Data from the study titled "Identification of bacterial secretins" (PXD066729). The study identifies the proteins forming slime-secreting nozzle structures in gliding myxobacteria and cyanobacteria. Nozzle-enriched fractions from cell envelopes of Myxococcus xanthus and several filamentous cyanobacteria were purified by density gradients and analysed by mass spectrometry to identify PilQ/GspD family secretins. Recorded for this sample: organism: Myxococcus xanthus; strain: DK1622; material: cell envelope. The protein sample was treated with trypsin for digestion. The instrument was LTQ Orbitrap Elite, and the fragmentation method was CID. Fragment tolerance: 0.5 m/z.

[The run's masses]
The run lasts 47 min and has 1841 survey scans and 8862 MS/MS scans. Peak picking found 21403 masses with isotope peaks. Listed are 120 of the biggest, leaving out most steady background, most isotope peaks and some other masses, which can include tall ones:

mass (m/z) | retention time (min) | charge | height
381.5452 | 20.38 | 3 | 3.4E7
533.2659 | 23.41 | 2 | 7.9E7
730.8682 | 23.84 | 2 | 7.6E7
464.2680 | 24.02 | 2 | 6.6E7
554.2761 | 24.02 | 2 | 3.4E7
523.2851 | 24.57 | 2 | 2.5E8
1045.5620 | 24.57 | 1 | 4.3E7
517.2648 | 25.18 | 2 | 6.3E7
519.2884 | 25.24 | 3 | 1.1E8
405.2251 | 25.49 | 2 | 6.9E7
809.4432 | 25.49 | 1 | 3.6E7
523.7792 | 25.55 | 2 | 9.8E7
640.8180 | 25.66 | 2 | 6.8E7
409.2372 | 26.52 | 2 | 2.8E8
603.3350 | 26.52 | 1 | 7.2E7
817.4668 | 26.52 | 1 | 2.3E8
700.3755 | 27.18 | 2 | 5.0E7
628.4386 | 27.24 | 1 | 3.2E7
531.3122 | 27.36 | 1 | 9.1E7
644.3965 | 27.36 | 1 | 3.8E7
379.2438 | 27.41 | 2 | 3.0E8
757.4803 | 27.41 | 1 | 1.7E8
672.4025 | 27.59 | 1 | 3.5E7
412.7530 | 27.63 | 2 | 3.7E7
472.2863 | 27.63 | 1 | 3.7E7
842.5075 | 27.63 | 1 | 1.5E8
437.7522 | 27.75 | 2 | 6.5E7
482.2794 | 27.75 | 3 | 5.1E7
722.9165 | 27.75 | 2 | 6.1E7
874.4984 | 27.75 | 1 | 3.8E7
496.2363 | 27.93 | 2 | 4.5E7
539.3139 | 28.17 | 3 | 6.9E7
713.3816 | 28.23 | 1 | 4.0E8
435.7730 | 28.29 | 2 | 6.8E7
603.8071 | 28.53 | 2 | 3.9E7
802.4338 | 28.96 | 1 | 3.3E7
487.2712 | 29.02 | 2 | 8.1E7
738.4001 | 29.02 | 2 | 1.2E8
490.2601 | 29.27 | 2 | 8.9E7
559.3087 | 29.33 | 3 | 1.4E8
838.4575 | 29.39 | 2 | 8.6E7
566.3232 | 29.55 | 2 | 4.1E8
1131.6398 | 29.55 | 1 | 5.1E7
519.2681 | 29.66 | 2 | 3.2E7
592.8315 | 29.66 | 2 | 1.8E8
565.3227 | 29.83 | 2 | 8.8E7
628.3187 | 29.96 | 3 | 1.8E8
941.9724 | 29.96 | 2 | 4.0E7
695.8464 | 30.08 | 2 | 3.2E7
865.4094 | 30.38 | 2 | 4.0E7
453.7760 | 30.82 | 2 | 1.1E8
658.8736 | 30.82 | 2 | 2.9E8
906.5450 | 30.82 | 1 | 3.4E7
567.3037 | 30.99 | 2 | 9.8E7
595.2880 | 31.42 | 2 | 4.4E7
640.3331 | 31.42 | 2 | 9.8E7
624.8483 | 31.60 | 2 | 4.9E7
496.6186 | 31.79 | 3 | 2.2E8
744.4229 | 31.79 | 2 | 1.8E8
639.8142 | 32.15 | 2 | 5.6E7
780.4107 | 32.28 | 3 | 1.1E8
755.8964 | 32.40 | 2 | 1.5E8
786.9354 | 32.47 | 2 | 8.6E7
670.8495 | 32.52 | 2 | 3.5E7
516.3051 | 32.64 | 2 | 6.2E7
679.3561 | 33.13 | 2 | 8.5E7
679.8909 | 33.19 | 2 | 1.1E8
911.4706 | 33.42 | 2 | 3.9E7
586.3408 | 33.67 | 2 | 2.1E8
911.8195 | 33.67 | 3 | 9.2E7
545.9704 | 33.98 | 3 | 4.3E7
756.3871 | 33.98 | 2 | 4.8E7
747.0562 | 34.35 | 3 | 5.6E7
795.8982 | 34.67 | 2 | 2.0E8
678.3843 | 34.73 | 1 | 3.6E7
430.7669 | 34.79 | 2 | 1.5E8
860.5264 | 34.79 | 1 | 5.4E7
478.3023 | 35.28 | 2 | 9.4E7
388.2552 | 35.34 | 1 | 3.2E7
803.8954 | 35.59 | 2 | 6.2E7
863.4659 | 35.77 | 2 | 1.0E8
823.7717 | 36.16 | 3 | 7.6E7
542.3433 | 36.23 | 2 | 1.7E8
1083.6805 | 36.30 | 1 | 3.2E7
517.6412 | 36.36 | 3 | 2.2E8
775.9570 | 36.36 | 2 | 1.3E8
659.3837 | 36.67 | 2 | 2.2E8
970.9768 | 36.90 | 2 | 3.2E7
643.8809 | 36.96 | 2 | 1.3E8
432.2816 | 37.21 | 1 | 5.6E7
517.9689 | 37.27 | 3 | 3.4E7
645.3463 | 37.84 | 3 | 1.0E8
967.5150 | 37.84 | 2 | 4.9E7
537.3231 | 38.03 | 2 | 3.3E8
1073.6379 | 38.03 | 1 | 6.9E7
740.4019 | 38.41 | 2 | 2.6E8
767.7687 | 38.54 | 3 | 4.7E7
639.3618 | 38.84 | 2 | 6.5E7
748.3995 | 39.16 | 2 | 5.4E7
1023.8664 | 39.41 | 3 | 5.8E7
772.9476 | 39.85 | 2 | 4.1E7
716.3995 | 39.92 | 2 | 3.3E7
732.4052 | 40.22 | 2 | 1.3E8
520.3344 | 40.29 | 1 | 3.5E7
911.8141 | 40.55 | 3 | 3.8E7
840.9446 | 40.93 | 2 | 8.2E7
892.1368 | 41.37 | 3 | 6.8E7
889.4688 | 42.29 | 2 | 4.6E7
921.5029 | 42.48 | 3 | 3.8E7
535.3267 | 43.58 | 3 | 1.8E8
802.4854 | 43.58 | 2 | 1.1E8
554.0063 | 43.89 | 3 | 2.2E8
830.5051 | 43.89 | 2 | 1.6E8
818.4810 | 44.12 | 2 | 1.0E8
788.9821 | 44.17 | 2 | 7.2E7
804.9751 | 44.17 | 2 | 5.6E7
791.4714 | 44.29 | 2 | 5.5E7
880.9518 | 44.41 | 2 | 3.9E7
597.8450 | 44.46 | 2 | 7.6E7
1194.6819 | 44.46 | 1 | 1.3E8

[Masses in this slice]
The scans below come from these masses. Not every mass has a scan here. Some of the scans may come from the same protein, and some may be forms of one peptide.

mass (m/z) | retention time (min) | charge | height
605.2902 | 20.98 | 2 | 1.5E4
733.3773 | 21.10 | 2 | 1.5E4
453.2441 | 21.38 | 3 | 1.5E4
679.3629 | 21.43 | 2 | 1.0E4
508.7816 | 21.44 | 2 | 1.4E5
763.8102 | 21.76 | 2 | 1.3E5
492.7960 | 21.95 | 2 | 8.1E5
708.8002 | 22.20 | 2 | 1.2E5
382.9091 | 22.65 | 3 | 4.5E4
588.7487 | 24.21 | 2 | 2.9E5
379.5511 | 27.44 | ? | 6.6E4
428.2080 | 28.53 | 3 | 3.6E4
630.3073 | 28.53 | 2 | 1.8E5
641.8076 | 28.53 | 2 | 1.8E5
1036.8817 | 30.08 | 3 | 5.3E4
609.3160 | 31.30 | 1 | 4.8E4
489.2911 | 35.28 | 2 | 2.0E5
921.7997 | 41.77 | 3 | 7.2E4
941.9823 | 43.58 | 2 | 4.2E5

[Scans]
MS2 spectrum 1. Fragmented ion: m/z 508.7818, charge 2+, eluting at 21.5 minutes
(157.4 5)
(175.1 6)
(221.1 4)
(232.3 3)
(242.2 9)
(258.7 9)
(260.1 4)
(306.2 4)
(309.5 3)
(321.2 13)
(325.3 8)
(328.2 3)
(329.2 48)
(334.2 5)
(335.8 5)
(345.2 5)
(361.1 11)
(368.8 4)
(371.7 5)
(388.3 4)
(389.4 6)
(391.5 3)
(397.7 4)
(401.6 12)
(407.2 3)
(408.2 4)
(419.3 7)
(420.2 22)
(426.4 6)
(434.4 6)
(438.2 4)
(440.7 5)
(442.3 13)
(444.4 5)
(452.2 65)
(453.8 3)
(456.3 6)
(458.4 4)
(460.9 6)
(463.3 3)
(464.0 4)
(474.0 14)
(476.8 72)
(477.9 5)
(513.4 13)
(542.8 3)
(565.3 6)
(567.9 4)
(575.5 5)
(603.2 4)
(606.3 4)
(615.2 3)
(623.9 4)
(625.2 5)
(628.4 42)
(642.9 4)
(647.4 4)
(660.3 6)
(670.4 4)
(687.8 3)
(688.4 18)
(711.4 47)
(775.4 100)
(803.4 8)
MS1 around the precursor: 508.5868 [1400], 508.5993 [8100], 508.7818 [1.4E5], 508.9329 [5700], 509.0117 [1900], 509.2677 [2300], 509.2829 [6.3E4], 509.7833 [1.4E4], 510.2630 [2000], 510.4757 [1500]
What each peak is: {"y1 +R": 175.1, "y2 +G": 232.3, "y3 +P": 329.2, "y4 +L": 442.3, "y5 +A": 513.4, "y6 +D": 628.4, "y7 +M[Oxidation]": 775.4, "y8++ +K": 452.2, "b2 +IK": 242.2, "b3 +M[Oxidation]": 389.4, "b6 +DAL": 688.4, "b6-H2O": 670.4, "a3": 361.1}
ID: IKM[Oxidation]DALPGR
Certainty: high
Protein: cytochrome-c oxidase (coxB, Q1CZF2, Myxococcus xanthus)

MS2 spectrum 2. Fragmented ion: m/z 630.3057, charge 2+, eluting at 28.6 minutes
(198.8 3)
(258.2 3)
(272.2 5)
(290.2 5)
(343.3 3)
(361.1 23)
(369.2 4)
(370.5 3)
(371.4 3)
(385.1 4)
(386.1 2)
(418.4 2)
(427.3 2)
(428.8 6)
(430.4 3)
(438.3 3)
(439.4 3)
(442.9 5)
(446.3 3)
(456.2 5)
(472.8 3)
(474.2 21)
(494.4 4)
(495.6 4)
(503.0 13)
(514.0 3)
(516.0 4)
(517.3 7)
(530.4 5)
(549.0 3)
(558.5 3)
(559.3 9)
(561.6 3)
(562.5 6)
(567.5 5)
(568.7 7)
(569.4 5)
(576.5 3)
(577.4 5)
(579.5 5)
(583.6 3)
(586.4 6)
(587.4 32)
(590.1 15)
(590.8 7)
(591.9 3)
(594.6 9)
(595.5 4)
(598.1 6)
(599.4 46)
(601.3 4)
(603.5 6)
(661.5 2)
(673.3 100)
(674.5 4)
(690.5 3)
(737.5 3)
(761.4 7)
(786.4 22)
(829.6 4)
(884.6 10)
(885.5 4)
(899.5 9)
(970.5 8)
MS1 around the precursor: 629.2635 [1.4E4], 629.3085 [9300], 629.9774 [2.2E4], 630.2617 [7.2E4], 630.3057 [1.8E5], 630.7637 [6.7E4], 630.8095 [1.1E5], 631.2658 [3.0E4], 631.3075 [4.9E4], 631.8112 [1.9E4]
What each peak is: {"y7": 673.3, "y8 +L": 786.4, "y9 +L": 899.5, "y10 +A": 970.5, "b2 +C[Carbamidomethyl]E": 290.2, "b3 +A": 361.1, "b4 +L": 474.2, "b5 +L": 587.4, "b4-H2O": 456.2, "a5 or y6-NH3": 559.3, "y7 M+1": 674.5}
ID: C[Carbamidomethyl]EALLPADSAGR
Certainty: high
Protein: Glutathione S-transferase domain protein (MXAN_0089, Q1DG51, Myxococcus xanthus)

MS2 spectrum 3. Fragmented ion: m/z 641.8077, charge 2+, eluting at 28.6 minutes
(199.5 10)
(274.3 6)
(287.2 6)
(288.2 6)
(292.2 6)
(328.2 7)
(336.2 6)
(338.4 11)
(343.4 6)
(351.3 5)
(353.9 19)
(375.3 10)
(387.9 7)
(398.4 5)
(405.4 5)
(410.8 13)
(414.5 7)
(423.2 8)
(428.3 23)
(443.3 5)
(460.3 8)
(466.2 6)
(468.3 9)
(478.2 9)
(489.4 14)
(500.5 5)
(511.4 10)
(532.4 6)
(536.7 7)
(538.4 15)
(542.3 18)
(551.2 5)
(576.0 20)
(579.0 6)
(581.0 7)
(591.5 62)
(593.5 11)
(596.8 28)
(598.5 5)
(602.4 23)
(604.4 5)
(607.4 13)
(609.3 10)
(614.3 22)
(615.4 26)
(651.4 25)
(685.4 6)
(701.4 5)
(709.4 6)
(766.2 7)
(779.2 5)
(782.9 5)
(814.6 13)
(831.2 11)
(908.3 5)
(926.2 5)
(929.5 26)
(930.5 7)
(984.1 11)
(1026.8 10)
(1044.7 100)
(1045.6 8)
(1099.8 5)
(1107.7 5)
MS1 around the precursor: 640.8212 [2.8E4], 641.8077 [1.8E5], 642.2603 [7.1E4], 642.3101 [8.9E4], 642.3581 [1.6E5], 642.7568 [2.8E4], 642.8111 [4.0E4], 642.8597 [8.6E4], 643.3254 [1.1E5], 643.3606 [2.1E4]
What each peak is: {"y2 +LR": 288.2, "y3 +S": 375.3, "y4 +Y": 538.4, "y5 +I": 651.4, "y6 +Y": 814.6, "y7 +D": 929.5, "y8 +D": 1044.7, "y9++ +H": 591.5, "b3 +THD": 353.9, "b7": 908.3, "b3-H2O": 336.2, "b5-H2O": 614.3, "y7 M+1": 930.5, "y8 M+1": 1045.6}
ID: THDDYIYSLR
Certainty: very high
Protein: 2,3-dihydroxybenzoate-AMP ligase (MXAN_3645, Q1D691, Myxococcus xanthus)

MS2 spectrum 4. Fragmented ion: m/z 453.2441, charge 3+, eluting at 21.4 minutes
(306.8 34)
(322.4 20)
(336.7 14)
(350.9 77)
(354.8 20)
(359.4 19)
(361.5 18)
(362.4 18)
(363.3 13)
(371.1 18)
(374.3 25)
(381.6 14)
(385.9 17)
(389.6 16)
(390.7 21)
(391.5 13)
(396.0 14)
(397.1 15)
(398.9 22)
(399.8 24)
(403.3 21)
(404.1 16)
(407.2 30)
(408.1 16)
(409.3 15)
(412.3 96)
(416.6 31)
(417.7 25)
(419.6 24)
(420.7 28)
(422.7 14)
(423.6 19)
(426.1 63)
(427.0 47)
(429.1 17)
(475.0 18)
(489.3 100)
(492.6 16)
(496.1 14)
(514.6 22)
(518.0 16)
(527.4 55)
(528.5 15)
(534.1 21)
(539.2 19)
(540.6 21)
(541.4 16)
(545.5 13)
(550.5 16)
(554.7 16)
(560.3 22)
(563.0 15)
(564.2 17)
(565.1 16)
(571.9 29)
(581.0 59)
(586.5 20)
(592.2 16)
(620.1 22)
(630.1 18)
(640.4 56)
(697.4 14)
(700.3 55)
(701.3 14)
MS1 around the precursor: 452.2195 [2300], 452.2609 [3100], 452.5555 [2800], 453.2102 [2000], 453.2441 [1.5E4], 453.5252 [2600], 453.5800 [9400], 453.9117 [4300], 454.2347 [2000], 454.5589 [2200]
What each peak is: {"y3 +QAR": 374.3, "y4 +D": 489.3, "y5 +A": 560.3, "y8++ +LGT": 416.6, "b4": 527.4, "b5 +L": 640.4, "b6 +G": 697.4, "b7++ +T": 399.8, "b4 M+1": 528.5}
ID: LREQLGTADQAR
Certainty: high
Protein: histidine kinase (MXAN_6223, Q1CZ19, Myxococcus xanthus)

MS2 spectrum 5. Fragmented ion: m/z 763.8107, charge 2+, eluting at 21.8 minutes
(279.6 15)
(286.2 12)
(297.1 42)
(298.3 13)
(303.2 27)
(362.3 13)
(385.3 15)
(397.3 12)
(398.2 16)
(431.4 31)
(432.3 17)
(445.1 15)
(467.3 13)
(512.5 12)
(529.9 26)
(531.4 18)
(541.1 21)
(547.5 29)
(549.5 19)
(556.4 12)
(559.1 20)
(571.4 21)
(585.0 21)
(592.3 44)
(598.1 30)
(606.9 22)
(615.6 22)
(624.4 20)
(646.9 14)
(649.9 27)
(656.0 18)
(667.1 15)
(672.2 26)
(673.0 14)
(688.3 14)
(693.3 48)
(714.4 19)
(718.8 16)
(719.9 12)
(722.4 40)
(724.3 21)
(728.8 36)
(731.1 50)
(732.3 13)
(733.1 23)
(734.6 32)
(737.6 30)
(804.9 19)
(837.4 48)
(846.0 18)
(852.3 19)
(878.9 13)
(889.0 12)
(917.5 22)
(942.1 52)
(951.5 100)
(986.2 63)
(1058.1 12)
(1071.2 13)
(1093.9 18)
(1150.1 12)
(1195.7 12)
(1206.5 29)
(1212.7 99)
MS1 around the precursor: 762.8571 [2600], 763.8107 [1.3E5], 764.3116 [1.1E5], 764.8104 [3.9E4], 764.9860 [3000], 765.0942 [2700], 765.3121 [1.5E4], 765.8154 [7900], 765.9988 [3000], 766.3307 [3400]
What each peak is: {"y2 +QR": 303.2, "y3 +E": 432.3, "y4 +C[Carbamidomethyl]": 592.3, "y5 +T": 693.3, "y7 +SG": 837.4, "y8 +N": 951.5, "y9++ +C[Carbamidomethyl]": 556.4, "y10 +T": 1212.7, "y10++": 606.9, "y2-NH3": 286.2, "b2-H2O": 297.1, "b3-H2O": 398.2, "b10-H2O": 1206.5}
ID: QWTC[Carbamidomethyl]NSGTC[Carbamidomethyl]EQR
Certainty: very high
Protein: Lipoprotein (MXAN_7199, Q1CWB1, Myxococcus xanthus)

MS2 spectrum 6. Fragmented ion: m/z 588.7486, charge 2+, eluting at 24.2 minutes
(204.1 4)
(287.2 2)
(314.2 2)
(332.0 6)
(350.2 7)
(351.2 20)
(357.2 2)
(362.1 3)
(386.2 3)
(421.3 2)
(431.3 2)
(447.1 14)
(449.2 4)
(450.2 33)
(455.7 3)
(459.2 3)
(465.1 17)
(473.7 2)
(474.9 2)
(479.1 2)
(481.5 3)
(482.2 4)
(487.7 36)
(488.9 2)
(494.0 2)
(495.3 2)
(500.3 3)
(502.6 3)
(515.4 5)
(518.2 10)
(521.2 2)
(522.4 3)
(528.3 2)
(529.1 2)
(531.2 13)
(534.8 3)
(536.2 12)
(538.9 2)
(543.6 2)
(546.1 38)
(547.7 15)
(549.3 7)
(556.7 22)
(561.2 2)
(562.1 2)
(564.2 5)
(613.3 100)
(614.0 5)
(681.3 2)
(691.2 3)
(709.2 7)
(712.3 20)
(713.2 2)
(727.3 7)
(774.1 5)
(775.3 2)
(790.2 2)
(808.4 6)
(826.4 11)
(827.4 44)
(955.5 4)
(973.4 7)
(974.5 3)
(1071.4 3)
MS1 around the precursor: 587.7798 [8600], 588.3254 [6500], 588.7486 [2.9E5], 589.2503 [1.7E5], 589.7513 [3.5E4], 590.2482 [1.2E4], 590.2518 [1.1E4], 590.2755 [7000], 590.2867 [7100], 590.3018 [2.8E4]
What each peak is: {"y2 +GK": 204.1, "y3 +M[Oxidation]": 351.2, "y4 +V": 450.2, "y5 +Y": 613.3, "y6 +V": 712.3, "y7 +D": 827.4, "y8++ +M[Oxidation]": 487.7, "y9++ +S": 531.2, "b3 +DSM[Oxidation]": 350.2, "b4 +D": 465.1, "b5 +V": 564.2, "b6 +Y": 727.3, "b7 +V": 826.4, "b8 +M[Oxidation]": 973.4, "b3-H2O": 332.0, "b4-H2O": 447.1, "b6-H2O": 709.2, "a5": 536.2, "y6 M+1": 713.2}
ID: DSM[Oxidation]DVYVM[Oxidation]GK
Certainty: very high
Protein: cytochrome-c oxidase (coxB, Q1CZF2, Myxococcus xanthus)

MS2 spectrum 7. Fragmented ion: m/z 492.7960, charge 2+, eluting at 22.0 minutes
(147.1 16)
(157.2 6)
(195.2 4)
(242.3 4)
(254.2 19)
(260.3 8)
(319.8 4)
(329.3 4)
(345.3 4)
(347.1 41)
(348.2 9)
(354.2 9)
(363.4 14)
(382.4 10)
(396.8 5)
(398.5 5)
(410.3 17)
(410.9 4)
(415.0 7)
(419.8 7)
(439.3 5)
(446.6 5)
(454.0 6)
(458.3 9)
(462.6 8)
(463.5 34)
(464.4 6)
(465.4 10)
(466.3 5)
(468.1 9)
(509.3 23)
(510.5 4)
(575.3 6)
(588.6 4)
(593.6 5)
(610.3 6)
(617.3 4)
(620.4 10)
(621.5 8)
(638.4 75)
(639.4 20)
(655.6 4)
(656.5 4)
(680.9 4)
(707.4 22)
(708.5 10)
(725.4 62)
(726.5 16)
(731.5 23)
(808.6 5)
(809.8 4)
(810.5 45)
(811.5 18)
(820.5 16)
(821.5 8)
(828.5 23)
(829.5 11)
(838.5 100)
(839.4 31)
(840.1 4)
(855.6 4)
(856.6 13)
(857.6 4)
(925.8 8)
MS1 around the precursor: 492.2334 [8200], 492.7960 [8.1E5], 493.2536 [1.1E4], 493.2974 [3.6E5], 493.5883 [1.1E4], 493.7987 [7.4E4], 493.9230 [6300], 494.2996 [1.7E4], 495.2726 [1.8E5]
What each peak is: {"y1 +K": 147.1, "y2 +L": 260.3, "y3 +S": 347.1, "y5 +VE": 575.3, "y7 +GV": 731.5, "y8 +P": 828.5, "y8++": 415.0, "b2 +RP": 254.2, "b4 +GV": 410.3, "b5 +V": 509.3, "b6 +E": 638.4, "b7 +S": 725.4, "b7++": 363.4, "b8 +L": 838.5, "y2-H2O": 242.3, "y4-H2O": 458.3, "b6-H2O": 620.4, "b7-H2O": 707.4, "b8-H2O": 820.5, "a8 or y8-H2O": 810.5, "b5 M+1": 510.5, "b6 M+1": 639.4, "b7-H2O M+1": 708.5, "b7 M+1": 726.5, "y8 M+1": 829.5, "b8 M+1": 839.4}
ID: RPGVVESLK
Certainty: very high
Protein: Glutathione S-transferase domain protein (MXAN_0089, Q1DG51, Myxococcus xanthus)

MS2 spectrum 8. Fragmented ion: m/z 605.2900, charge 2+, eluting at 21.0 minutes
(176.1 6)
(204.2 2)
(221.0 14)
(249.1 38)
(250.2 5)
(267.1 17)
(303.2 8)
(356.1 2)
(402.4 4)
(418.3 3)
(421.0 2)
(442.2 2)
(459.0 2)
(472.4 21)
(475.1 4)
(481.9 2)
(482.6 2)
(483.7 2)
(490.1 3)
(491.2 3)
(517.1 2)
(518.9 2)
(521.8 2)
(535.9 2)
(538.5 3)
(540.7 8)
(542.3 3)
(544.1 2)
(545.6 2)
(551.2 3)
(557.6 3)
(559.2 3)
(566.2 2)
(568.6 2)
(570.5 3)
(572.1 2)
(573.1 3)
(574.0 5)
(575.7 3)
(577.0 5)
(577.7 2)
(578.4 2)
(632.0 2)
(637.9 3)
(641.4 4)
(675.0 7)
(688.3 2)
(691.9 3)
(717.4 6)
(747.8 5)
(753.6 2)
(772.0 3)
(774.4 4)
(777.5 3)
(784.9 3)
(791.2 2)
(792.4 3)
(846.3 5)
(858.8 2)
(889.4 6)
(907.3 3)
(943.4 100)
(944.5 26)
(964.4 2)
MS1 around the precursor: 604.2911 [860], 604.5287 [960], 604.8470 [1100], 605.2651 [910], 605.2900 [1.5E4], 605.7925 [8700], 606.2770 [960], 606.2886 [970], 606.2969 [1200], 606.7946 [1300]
What each peak is: {"y3 +GVK": 303.2, "y4 +D": 418.3, "y7 +EAV": 717.4, "y9 +PE": 943.4, "y9++": 472.4, "b2 +EH": 267.1, "b7": 792.4, "b8 +D": 907.3, "b9 +G": 964.4, "b2-H2O": 249.1, "b4-H2O": 475.1, "b8-H2O": 889.4, "y9 M+1": 944.5}
ID: EHPEEAVDGVK
Certainty: very high
Protein: Proton/peptide symporter family protein (MXAN_2608, Q1D946, Myxococcus xanthus)

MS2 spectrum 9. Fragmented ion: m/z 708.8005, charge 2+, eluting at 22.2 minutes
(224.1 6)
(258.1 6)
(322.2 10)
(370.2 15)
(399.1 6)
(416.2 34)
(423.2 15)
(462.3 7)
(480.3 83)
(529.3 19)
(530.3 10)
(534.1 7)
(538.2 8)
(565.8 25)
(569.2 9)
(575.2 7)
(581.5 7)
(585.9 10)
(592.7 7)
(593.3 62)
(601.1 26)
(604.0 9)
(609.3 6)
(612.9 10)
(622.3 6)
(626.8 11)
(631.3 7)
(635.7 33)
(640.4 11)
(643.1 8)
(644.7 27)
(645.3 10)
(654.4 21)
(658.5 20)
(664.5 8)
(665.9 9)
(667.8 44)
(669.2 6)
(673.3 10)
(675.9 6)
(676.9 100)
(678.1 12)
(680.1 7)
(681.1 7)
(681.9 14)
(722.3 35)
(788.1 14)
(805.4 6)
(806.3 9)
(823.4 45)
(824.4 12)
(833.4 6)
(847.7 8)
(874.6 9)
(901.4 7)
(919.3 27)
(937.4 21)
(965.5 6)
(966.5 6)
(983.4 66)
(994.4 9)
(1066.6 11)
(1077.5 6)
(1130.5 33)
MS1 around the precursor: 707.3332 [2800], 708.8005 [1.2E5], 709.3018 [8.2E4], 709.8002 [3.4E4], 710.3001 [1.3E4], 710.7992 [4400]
What each peak is: {"y2 +M[Oxidation]R": 322.2, "y3 +T": 423.2, "y4 +G": 480.3, "y5 +L": 593.3, "y6 +E": 722.3, "y7 +T": 823.4, "y8 +C[Carbamidomethyl]": 983.4, "y9 +M[Oxidation]": 1130.5, "y9++": 565.8, "y12++ +GSA": 673.3, "b9": 937.4, "b10 +G": 994.4, "y4-H2O": 462.3, "y7-H2O": 805.4, "y8-H2O": 965.5, "b5-H2O": 416.2, "b8-H2O": 806.3, "b9-H2O": 919.3, "b11-H2O": 1077.5}
ID: AGSAM[Oxidation]C[Carbamidomethyl]TELGTM[Oxidation]R
Certainty: very high
Protein: ABC transporter, permease protein (MXAN_3717, Q1D620, Myxococcus xanthus)

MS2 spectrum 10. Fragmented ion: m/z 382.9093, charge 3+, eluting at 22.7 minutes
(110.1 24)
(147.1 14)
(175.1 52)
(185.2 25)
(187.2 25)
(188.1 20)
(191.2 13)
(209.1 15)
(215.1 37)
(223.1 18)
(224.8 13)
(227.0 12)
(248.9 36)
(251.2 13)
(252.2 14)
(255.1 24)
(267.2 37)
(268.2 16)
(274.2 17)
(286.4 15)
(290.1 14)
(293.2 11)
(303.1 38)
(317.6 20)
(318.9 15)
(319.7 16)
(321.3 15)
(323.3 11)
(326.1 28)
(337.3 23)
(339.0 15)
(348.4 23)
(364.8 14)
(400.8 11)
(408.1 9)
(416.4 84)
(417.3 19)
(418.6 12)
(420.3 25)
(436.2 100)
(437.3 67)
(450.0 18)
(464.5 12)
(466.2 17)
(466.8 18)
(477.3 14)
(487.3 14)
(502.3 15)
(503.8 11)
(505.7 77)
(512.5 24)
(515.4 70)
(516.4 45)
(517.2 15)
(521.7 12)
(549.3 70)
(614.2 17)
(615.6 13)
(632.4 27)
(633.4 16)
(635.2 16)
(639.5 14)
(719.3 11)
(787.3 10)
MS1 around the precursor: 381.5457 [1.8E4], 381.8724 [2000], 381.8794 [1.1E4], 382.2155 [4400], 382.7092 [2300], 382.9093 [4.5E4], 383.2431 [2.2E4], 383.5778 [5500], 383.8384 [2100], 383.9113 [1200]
What each peak is: {"y1 +R": 175.1, "y2 +K": 303.1, "y3 +I": 416.4, "y4 +V": 515.4, "y8++": 420.3, "y10++ +GL": 505.7, "b5": 436.2, "b6++ +P": 267.2, "b7 +V": 632.4, "b10++ +VIK": 487.3, "b3-H2O": 290.1, "H immonium": 110.1, "y3 M+1": 417.3}
ID: HGLAGPVVIKR
Certainty: very high
Protein: Serine/threonine kinase family protein (MXAN_4371, Q1D479, Myxococcus xanthus)

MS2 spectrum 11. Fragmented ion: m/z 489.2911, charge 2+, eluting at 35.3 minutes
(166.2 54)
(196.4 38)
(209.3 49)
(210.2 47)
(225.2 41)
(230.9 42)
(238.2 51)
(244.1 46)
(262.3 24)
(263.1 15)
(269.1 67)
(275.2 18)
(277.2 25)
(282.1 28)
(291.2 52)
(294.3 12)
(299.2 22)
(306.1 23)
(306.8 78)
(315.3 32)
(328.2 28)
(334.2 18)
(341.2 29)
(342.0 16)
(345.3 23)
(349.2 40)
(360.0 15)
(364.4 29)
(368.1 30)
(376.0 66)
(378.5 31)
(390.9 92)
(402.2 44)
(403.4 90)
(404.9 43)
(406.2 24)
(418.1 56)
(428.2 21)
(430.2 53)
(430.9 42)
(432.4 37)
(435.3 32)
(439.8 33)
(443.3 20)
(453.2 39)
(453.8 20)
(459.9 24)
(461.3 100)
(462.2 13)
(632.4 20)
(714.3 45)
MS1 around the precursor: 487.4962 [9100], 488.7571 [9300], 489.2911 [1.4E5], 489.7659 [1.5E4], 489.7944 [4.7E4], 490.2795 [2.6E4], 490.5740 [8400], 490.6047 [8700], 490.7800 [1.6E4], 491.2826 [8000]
What each peak is: none
ID: none found

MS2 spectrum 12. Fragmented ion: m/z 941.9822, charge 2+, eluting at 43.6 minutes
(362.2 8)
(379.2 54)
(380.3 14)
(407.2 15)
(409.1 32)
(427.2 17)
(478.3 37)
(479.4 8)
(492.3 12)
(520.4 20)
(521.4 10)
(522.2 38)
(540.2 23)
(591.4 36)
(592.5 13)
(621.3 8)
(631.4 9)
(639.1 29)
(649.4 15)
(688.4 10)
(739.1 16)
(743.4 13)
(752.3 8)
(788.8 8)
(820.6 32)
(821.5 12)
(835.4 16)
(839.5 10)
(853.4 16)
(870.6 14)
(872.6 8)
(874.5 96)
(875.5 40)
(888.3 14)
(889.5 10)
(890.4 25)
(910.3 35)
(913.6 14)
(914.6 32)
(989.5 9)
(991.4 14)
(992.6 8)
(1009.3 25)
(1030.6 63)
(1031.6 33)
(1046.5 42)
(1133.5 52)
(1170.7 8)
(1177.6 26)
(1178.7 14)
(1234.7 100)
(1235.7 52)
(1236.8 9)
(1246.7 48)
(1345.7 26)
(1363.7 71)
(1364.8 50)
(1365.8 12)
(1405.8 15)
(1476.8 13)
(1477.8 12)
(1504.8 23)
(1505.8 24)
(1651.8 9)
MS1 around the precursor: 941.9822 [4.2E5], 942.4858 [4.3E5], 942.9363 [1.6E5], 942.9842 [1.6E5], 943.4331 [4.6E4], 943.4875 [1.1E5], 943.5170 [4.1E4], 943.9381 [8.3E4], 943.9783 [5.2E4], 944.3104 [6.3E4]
What each peak is: {"y3 +FGR": 379.2, "y4 +V": 478.3, "y5 +L": 591.4, "y7 +PW": 874.5, "y9 +VG": 1030.6, "y10 +M[Oxidation]": 1177.6, "y11 +G": 1234.7, "y12 +E": 1363.7, "y13 +I": 1476.8, "y13++": 739.1, "y14++ +Y": 820.6, "b4": 407.2, "b5 +I": 520.4, "b6 +E": 649.4, "b8 +GM[Oxidation]": 853.4, "b13": 1405.8, "b14 +V": 1504.8, "b15 +F": 1651.8, "y3-NH3": 362.2, "y12-H2O": 1345.7, "b6-H2O": 631.4, "b7-H2O": 688.4, "b8-H2O": 835.4, "a5": 492.3, "a6": 621.3, "y3 M+1": 380.3, "y4 M+1": 479.4, "y5 M+1": 592.5, "y7 M+1": 875.5, "y9 M+1": 1031.6, "y10 M+1": 1178.7, "y11 M+1": 1235.7, "y12 M+1": 1364.8, "y13 M+1": 1477.8, "b14 M+1": 1505.8}
ID: SGVYIEGM[Oxidation]VGPWLVFGR
Certainty: very high
Protein: Outer membrane protein beta-barrel domain-containing protein (MXAN_7340, Q1CVX0, Myxococcus xanthus)

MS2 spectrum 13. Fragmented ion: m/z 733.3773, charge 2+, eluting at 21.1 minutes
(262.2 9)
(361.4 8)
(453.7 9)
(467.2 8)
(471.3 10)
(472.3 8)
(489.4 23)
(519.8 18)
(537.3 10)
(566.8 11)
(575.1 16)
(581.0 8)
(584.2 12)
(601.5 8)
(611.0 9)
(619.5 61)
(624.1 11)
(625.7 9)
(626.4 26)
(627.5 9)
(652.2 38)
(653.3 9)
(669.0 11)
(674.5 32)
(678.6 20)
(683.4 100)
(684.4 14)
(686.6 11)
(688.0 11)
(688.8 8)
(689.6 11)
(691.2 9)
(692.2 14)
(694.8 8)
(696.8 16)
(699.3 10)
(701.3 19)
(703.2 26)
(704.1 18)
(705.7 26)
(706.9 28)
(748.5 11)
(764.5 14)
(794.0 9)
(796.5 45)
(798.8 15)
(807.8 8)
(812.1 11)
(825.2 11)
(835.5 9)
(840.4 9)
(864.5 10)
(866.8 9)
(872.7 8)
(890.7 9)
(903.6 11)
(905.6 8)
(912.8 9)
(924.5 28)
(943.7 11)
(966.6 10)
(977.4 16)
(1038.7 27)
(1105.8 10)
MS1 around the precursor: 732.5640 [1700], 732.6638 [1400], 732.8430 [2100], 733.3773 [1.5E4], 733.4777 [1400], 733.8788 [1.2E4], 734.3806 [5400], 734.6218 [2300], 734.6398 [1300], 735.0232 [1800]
What each peak is: {"y2 +SR": 262.2, "y3 +V": 361.4, "y4 +Q": 489.4, "y5 +H": 626.4, "y6 +G": 683.4, "y7 +L": 796.5, "y8 +Q": 924.5, "y9 +N": 1038.7, "y9++": 519.8, "y11++ +AQ": 619.5, "y12++ +V": 669.0, "b8": 840.4, "b9 +H": 977.4, "y4-H2O": 471.3, "b6-H2O": 652.2, "y5 M+1": 627.5, "y6 M+1": 684.4}
ID: EVAQNQLGHQVSR
Certainty: very high
Protein: DnaK family protein (MXAN_3778, Q1D5W3, Myxococcus xanthus)

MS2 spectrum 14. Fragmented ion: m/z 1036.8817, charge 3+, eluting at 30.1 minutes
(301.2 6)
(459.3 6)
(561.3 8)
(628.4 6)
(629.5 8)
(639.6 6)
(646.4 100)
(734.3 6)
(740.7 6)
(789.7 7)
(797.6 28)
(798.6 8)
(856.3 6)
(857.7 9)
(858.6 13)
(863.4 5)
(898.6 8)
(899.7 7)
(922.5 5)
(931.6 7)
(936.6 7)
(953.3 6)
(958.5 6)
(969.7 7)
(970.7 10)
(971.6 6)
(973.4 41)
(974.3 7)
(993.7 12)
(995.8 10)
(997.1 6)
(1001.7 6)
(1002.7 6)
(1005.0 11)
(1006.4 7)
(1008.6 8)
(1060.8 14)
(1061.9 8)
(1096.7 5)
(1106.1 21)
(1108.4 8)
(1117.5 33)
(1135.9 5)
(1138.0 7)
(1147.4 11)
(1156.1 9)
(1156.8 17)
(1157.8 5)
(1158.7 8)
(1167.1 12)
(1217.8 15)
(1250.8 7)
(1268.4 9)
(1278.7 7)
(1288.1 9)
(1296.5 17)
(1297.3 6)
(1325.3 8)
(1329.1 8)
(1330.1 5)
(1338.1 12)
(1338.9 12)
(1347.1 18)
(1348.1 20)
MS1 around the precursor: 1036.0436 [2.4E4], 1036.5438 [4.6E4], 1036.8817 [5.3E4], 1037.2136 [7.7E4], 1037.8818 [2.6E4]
What each peak is: {"y4": 459.3, "y6 +GL": 629.5, "y10": 969.7, "y22++": 1117.5, "y23++ +V": 1167.1, "y24++ +T": 1217.8, "y25++ +T": 1268.4, "y26++ +G": 1296.5, "y27++ +T": 1347.1, "b23++": 1106.1, "b24++ +T": 1156.8, "y8 or b17++": 797.6, "y9 or y27+++": 898.6}
ID: SASAVTGTTVISQGHPVQTQ[Deamidated]STATPAGLAVNR
Certainty: low
Not ruled out: SASAVTGTTVISQGHPVQ[Deamidated]TQSTATPAGLAVNR - very low; SASAVTGTTVISQ[Deamidated]GHPVQTQSTATPAGLAVNR - very low
Positional isomers that this scan does not fully resolve.
Protein: Lipoprotein (MXAN_7199, Q1CWB1, Myxococcus xanthus)

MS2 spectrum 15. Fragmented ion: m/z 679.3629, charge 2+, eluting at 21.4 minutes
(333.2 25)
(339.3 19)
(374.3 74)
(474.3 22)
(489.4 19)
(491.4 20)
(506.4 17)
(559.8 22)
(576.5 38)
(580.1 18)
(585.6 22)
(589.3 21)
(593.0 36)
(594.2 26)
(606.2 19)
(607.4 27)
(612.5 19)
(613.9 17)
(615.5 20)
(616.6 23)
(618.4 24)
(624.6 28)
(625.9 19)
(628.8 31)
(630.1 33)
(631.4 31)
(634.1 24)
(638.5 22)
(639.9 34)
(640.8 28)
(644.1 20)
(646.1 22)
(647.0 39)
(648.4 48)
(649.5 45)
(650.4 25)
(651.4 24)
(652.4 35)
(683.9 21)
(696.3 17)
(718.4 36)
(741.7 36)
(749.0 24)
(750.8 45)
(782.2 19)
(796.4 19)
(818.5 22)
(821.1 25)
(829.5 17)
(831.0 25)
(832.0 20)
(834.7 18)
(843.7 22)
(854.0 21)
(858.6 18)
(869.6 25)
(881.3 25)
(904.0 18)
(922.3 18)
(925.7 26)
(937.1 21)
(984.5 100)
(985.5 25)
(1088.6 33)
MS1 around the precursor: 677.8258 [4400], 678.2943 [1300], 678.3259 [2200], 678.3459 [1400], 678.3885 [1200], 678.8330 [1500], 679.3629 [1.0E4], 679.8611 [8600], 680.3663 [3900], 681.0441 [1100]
What each peak is: {"y3 +QAR": 374.3, "y4 +D": 489.4, "y7 +GTA": 718.4, "y10 +EQL": 1088.6, "b8": 869.6, "b9 +D": 984.5, "a5": 612.5, "b9 M+1": 985.5}
ID: LREQLGTADQAR
Certainty: high
Protein: histidine kinase (MXAN_6223, Q1CZ19, Myxococcus xanthus)

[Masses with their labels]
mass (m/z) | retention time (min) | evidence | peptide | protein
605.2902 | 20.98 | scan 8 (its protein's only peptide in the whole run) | EHPEEAVDGVK | Proton/peptide symporter family protein (Q1D946) (rests on one peptide)
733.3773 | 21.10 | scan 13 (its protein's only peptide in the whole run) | EVAQNQLGHQVSR | DnaK family protein (Q1D5W3) (rests on one peptide)
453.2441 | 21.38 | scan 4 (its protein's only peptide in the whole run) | LREQLGTADQAR | histidine kinase (Q1CZ19) (rests on one peptide)
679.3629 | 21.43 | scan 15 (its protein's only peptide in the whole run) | LREQLGTADQAR | histidine kinase (Q1CZ19) (rests on one peptide)
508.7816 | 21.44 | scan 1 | IKM[Oxidation]DALPGR | coxB
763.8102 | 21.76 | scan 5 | QWTC[Carbamidomethyl]NSGTC[Carbamidomethyl]EQR | Lipoprotein (Q1CWB1)
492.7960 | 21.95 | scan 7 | RPGVVESLK | Glutathione S-transferase domain protein (Q1DG51)
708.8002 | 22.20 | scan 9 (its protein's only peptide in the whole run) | AGSAM[Oxidation]C[Carbamidomethyl]TELGTM[Oxidation]R | ABC transporter, permease protein (Q1D620) (rests on one peptide)
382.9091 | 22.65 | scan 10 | HGLAGPVVIKR | Serine/threonine kinase family protein (Q1D479)
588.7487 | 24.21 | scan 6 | DSM[Oxidation]DVYVM[Oxidation]GK | coxB
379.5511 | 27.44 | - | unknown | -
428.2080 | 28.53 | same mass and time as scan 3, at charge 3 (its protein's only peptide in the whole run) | THDDYIYSLR | 2,3-dihydroxybenzoate-AMP ligase (Q1D691) (rests on one peptide)
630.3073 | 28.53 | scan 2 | C[Carbamidomethyl]EALLPADSAGR | Glutathione S-transferase domain protein (Q1DG51)
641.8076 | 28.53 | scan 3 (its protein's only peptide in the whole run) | THDDYIYSLR | 2,3-dihydroxybenzoate-AMP ligase (Q1D691) (rests on one peptide)
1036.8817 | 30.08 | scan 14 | SASAVTGTTVISQGHPVQTQ[Deamidated]STATPAGLAVNR (site uncertain) | Lipoprotein (Q1CWB1)
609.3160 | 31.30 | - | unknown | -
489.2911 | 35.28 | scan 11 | unknown | -
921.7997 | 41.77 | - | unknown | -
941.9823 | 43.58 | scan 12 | SGVYIEGM[Oxidation]VGPWLVFGR | Outer membrane protein beta-barrel domain-containing protein (Q1CVX0)

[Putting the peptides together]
- Scans 1 and 6: 2 peptides of cytochrome-c oxidase (coxB, Q1CZF2, Myxococcus xanthus). These scans cover residues 101-110 and 156-164 of its 348 residues.
- Scans 2 and 7: 2 peptides of Glutathione S-transferase domain protein (MXAN_0089, Q1DG51, Myxococcus xanthus). These scans cover residues 82-93 and 131-139 of its 214 residues.
- Scans 5 and 14: 2 peptides of Lipoprotein (MXAN_7199, Q1CWB1, Myxococcus xanthus). These scans cover residues 44-55 and 203-234 of its 649 residues.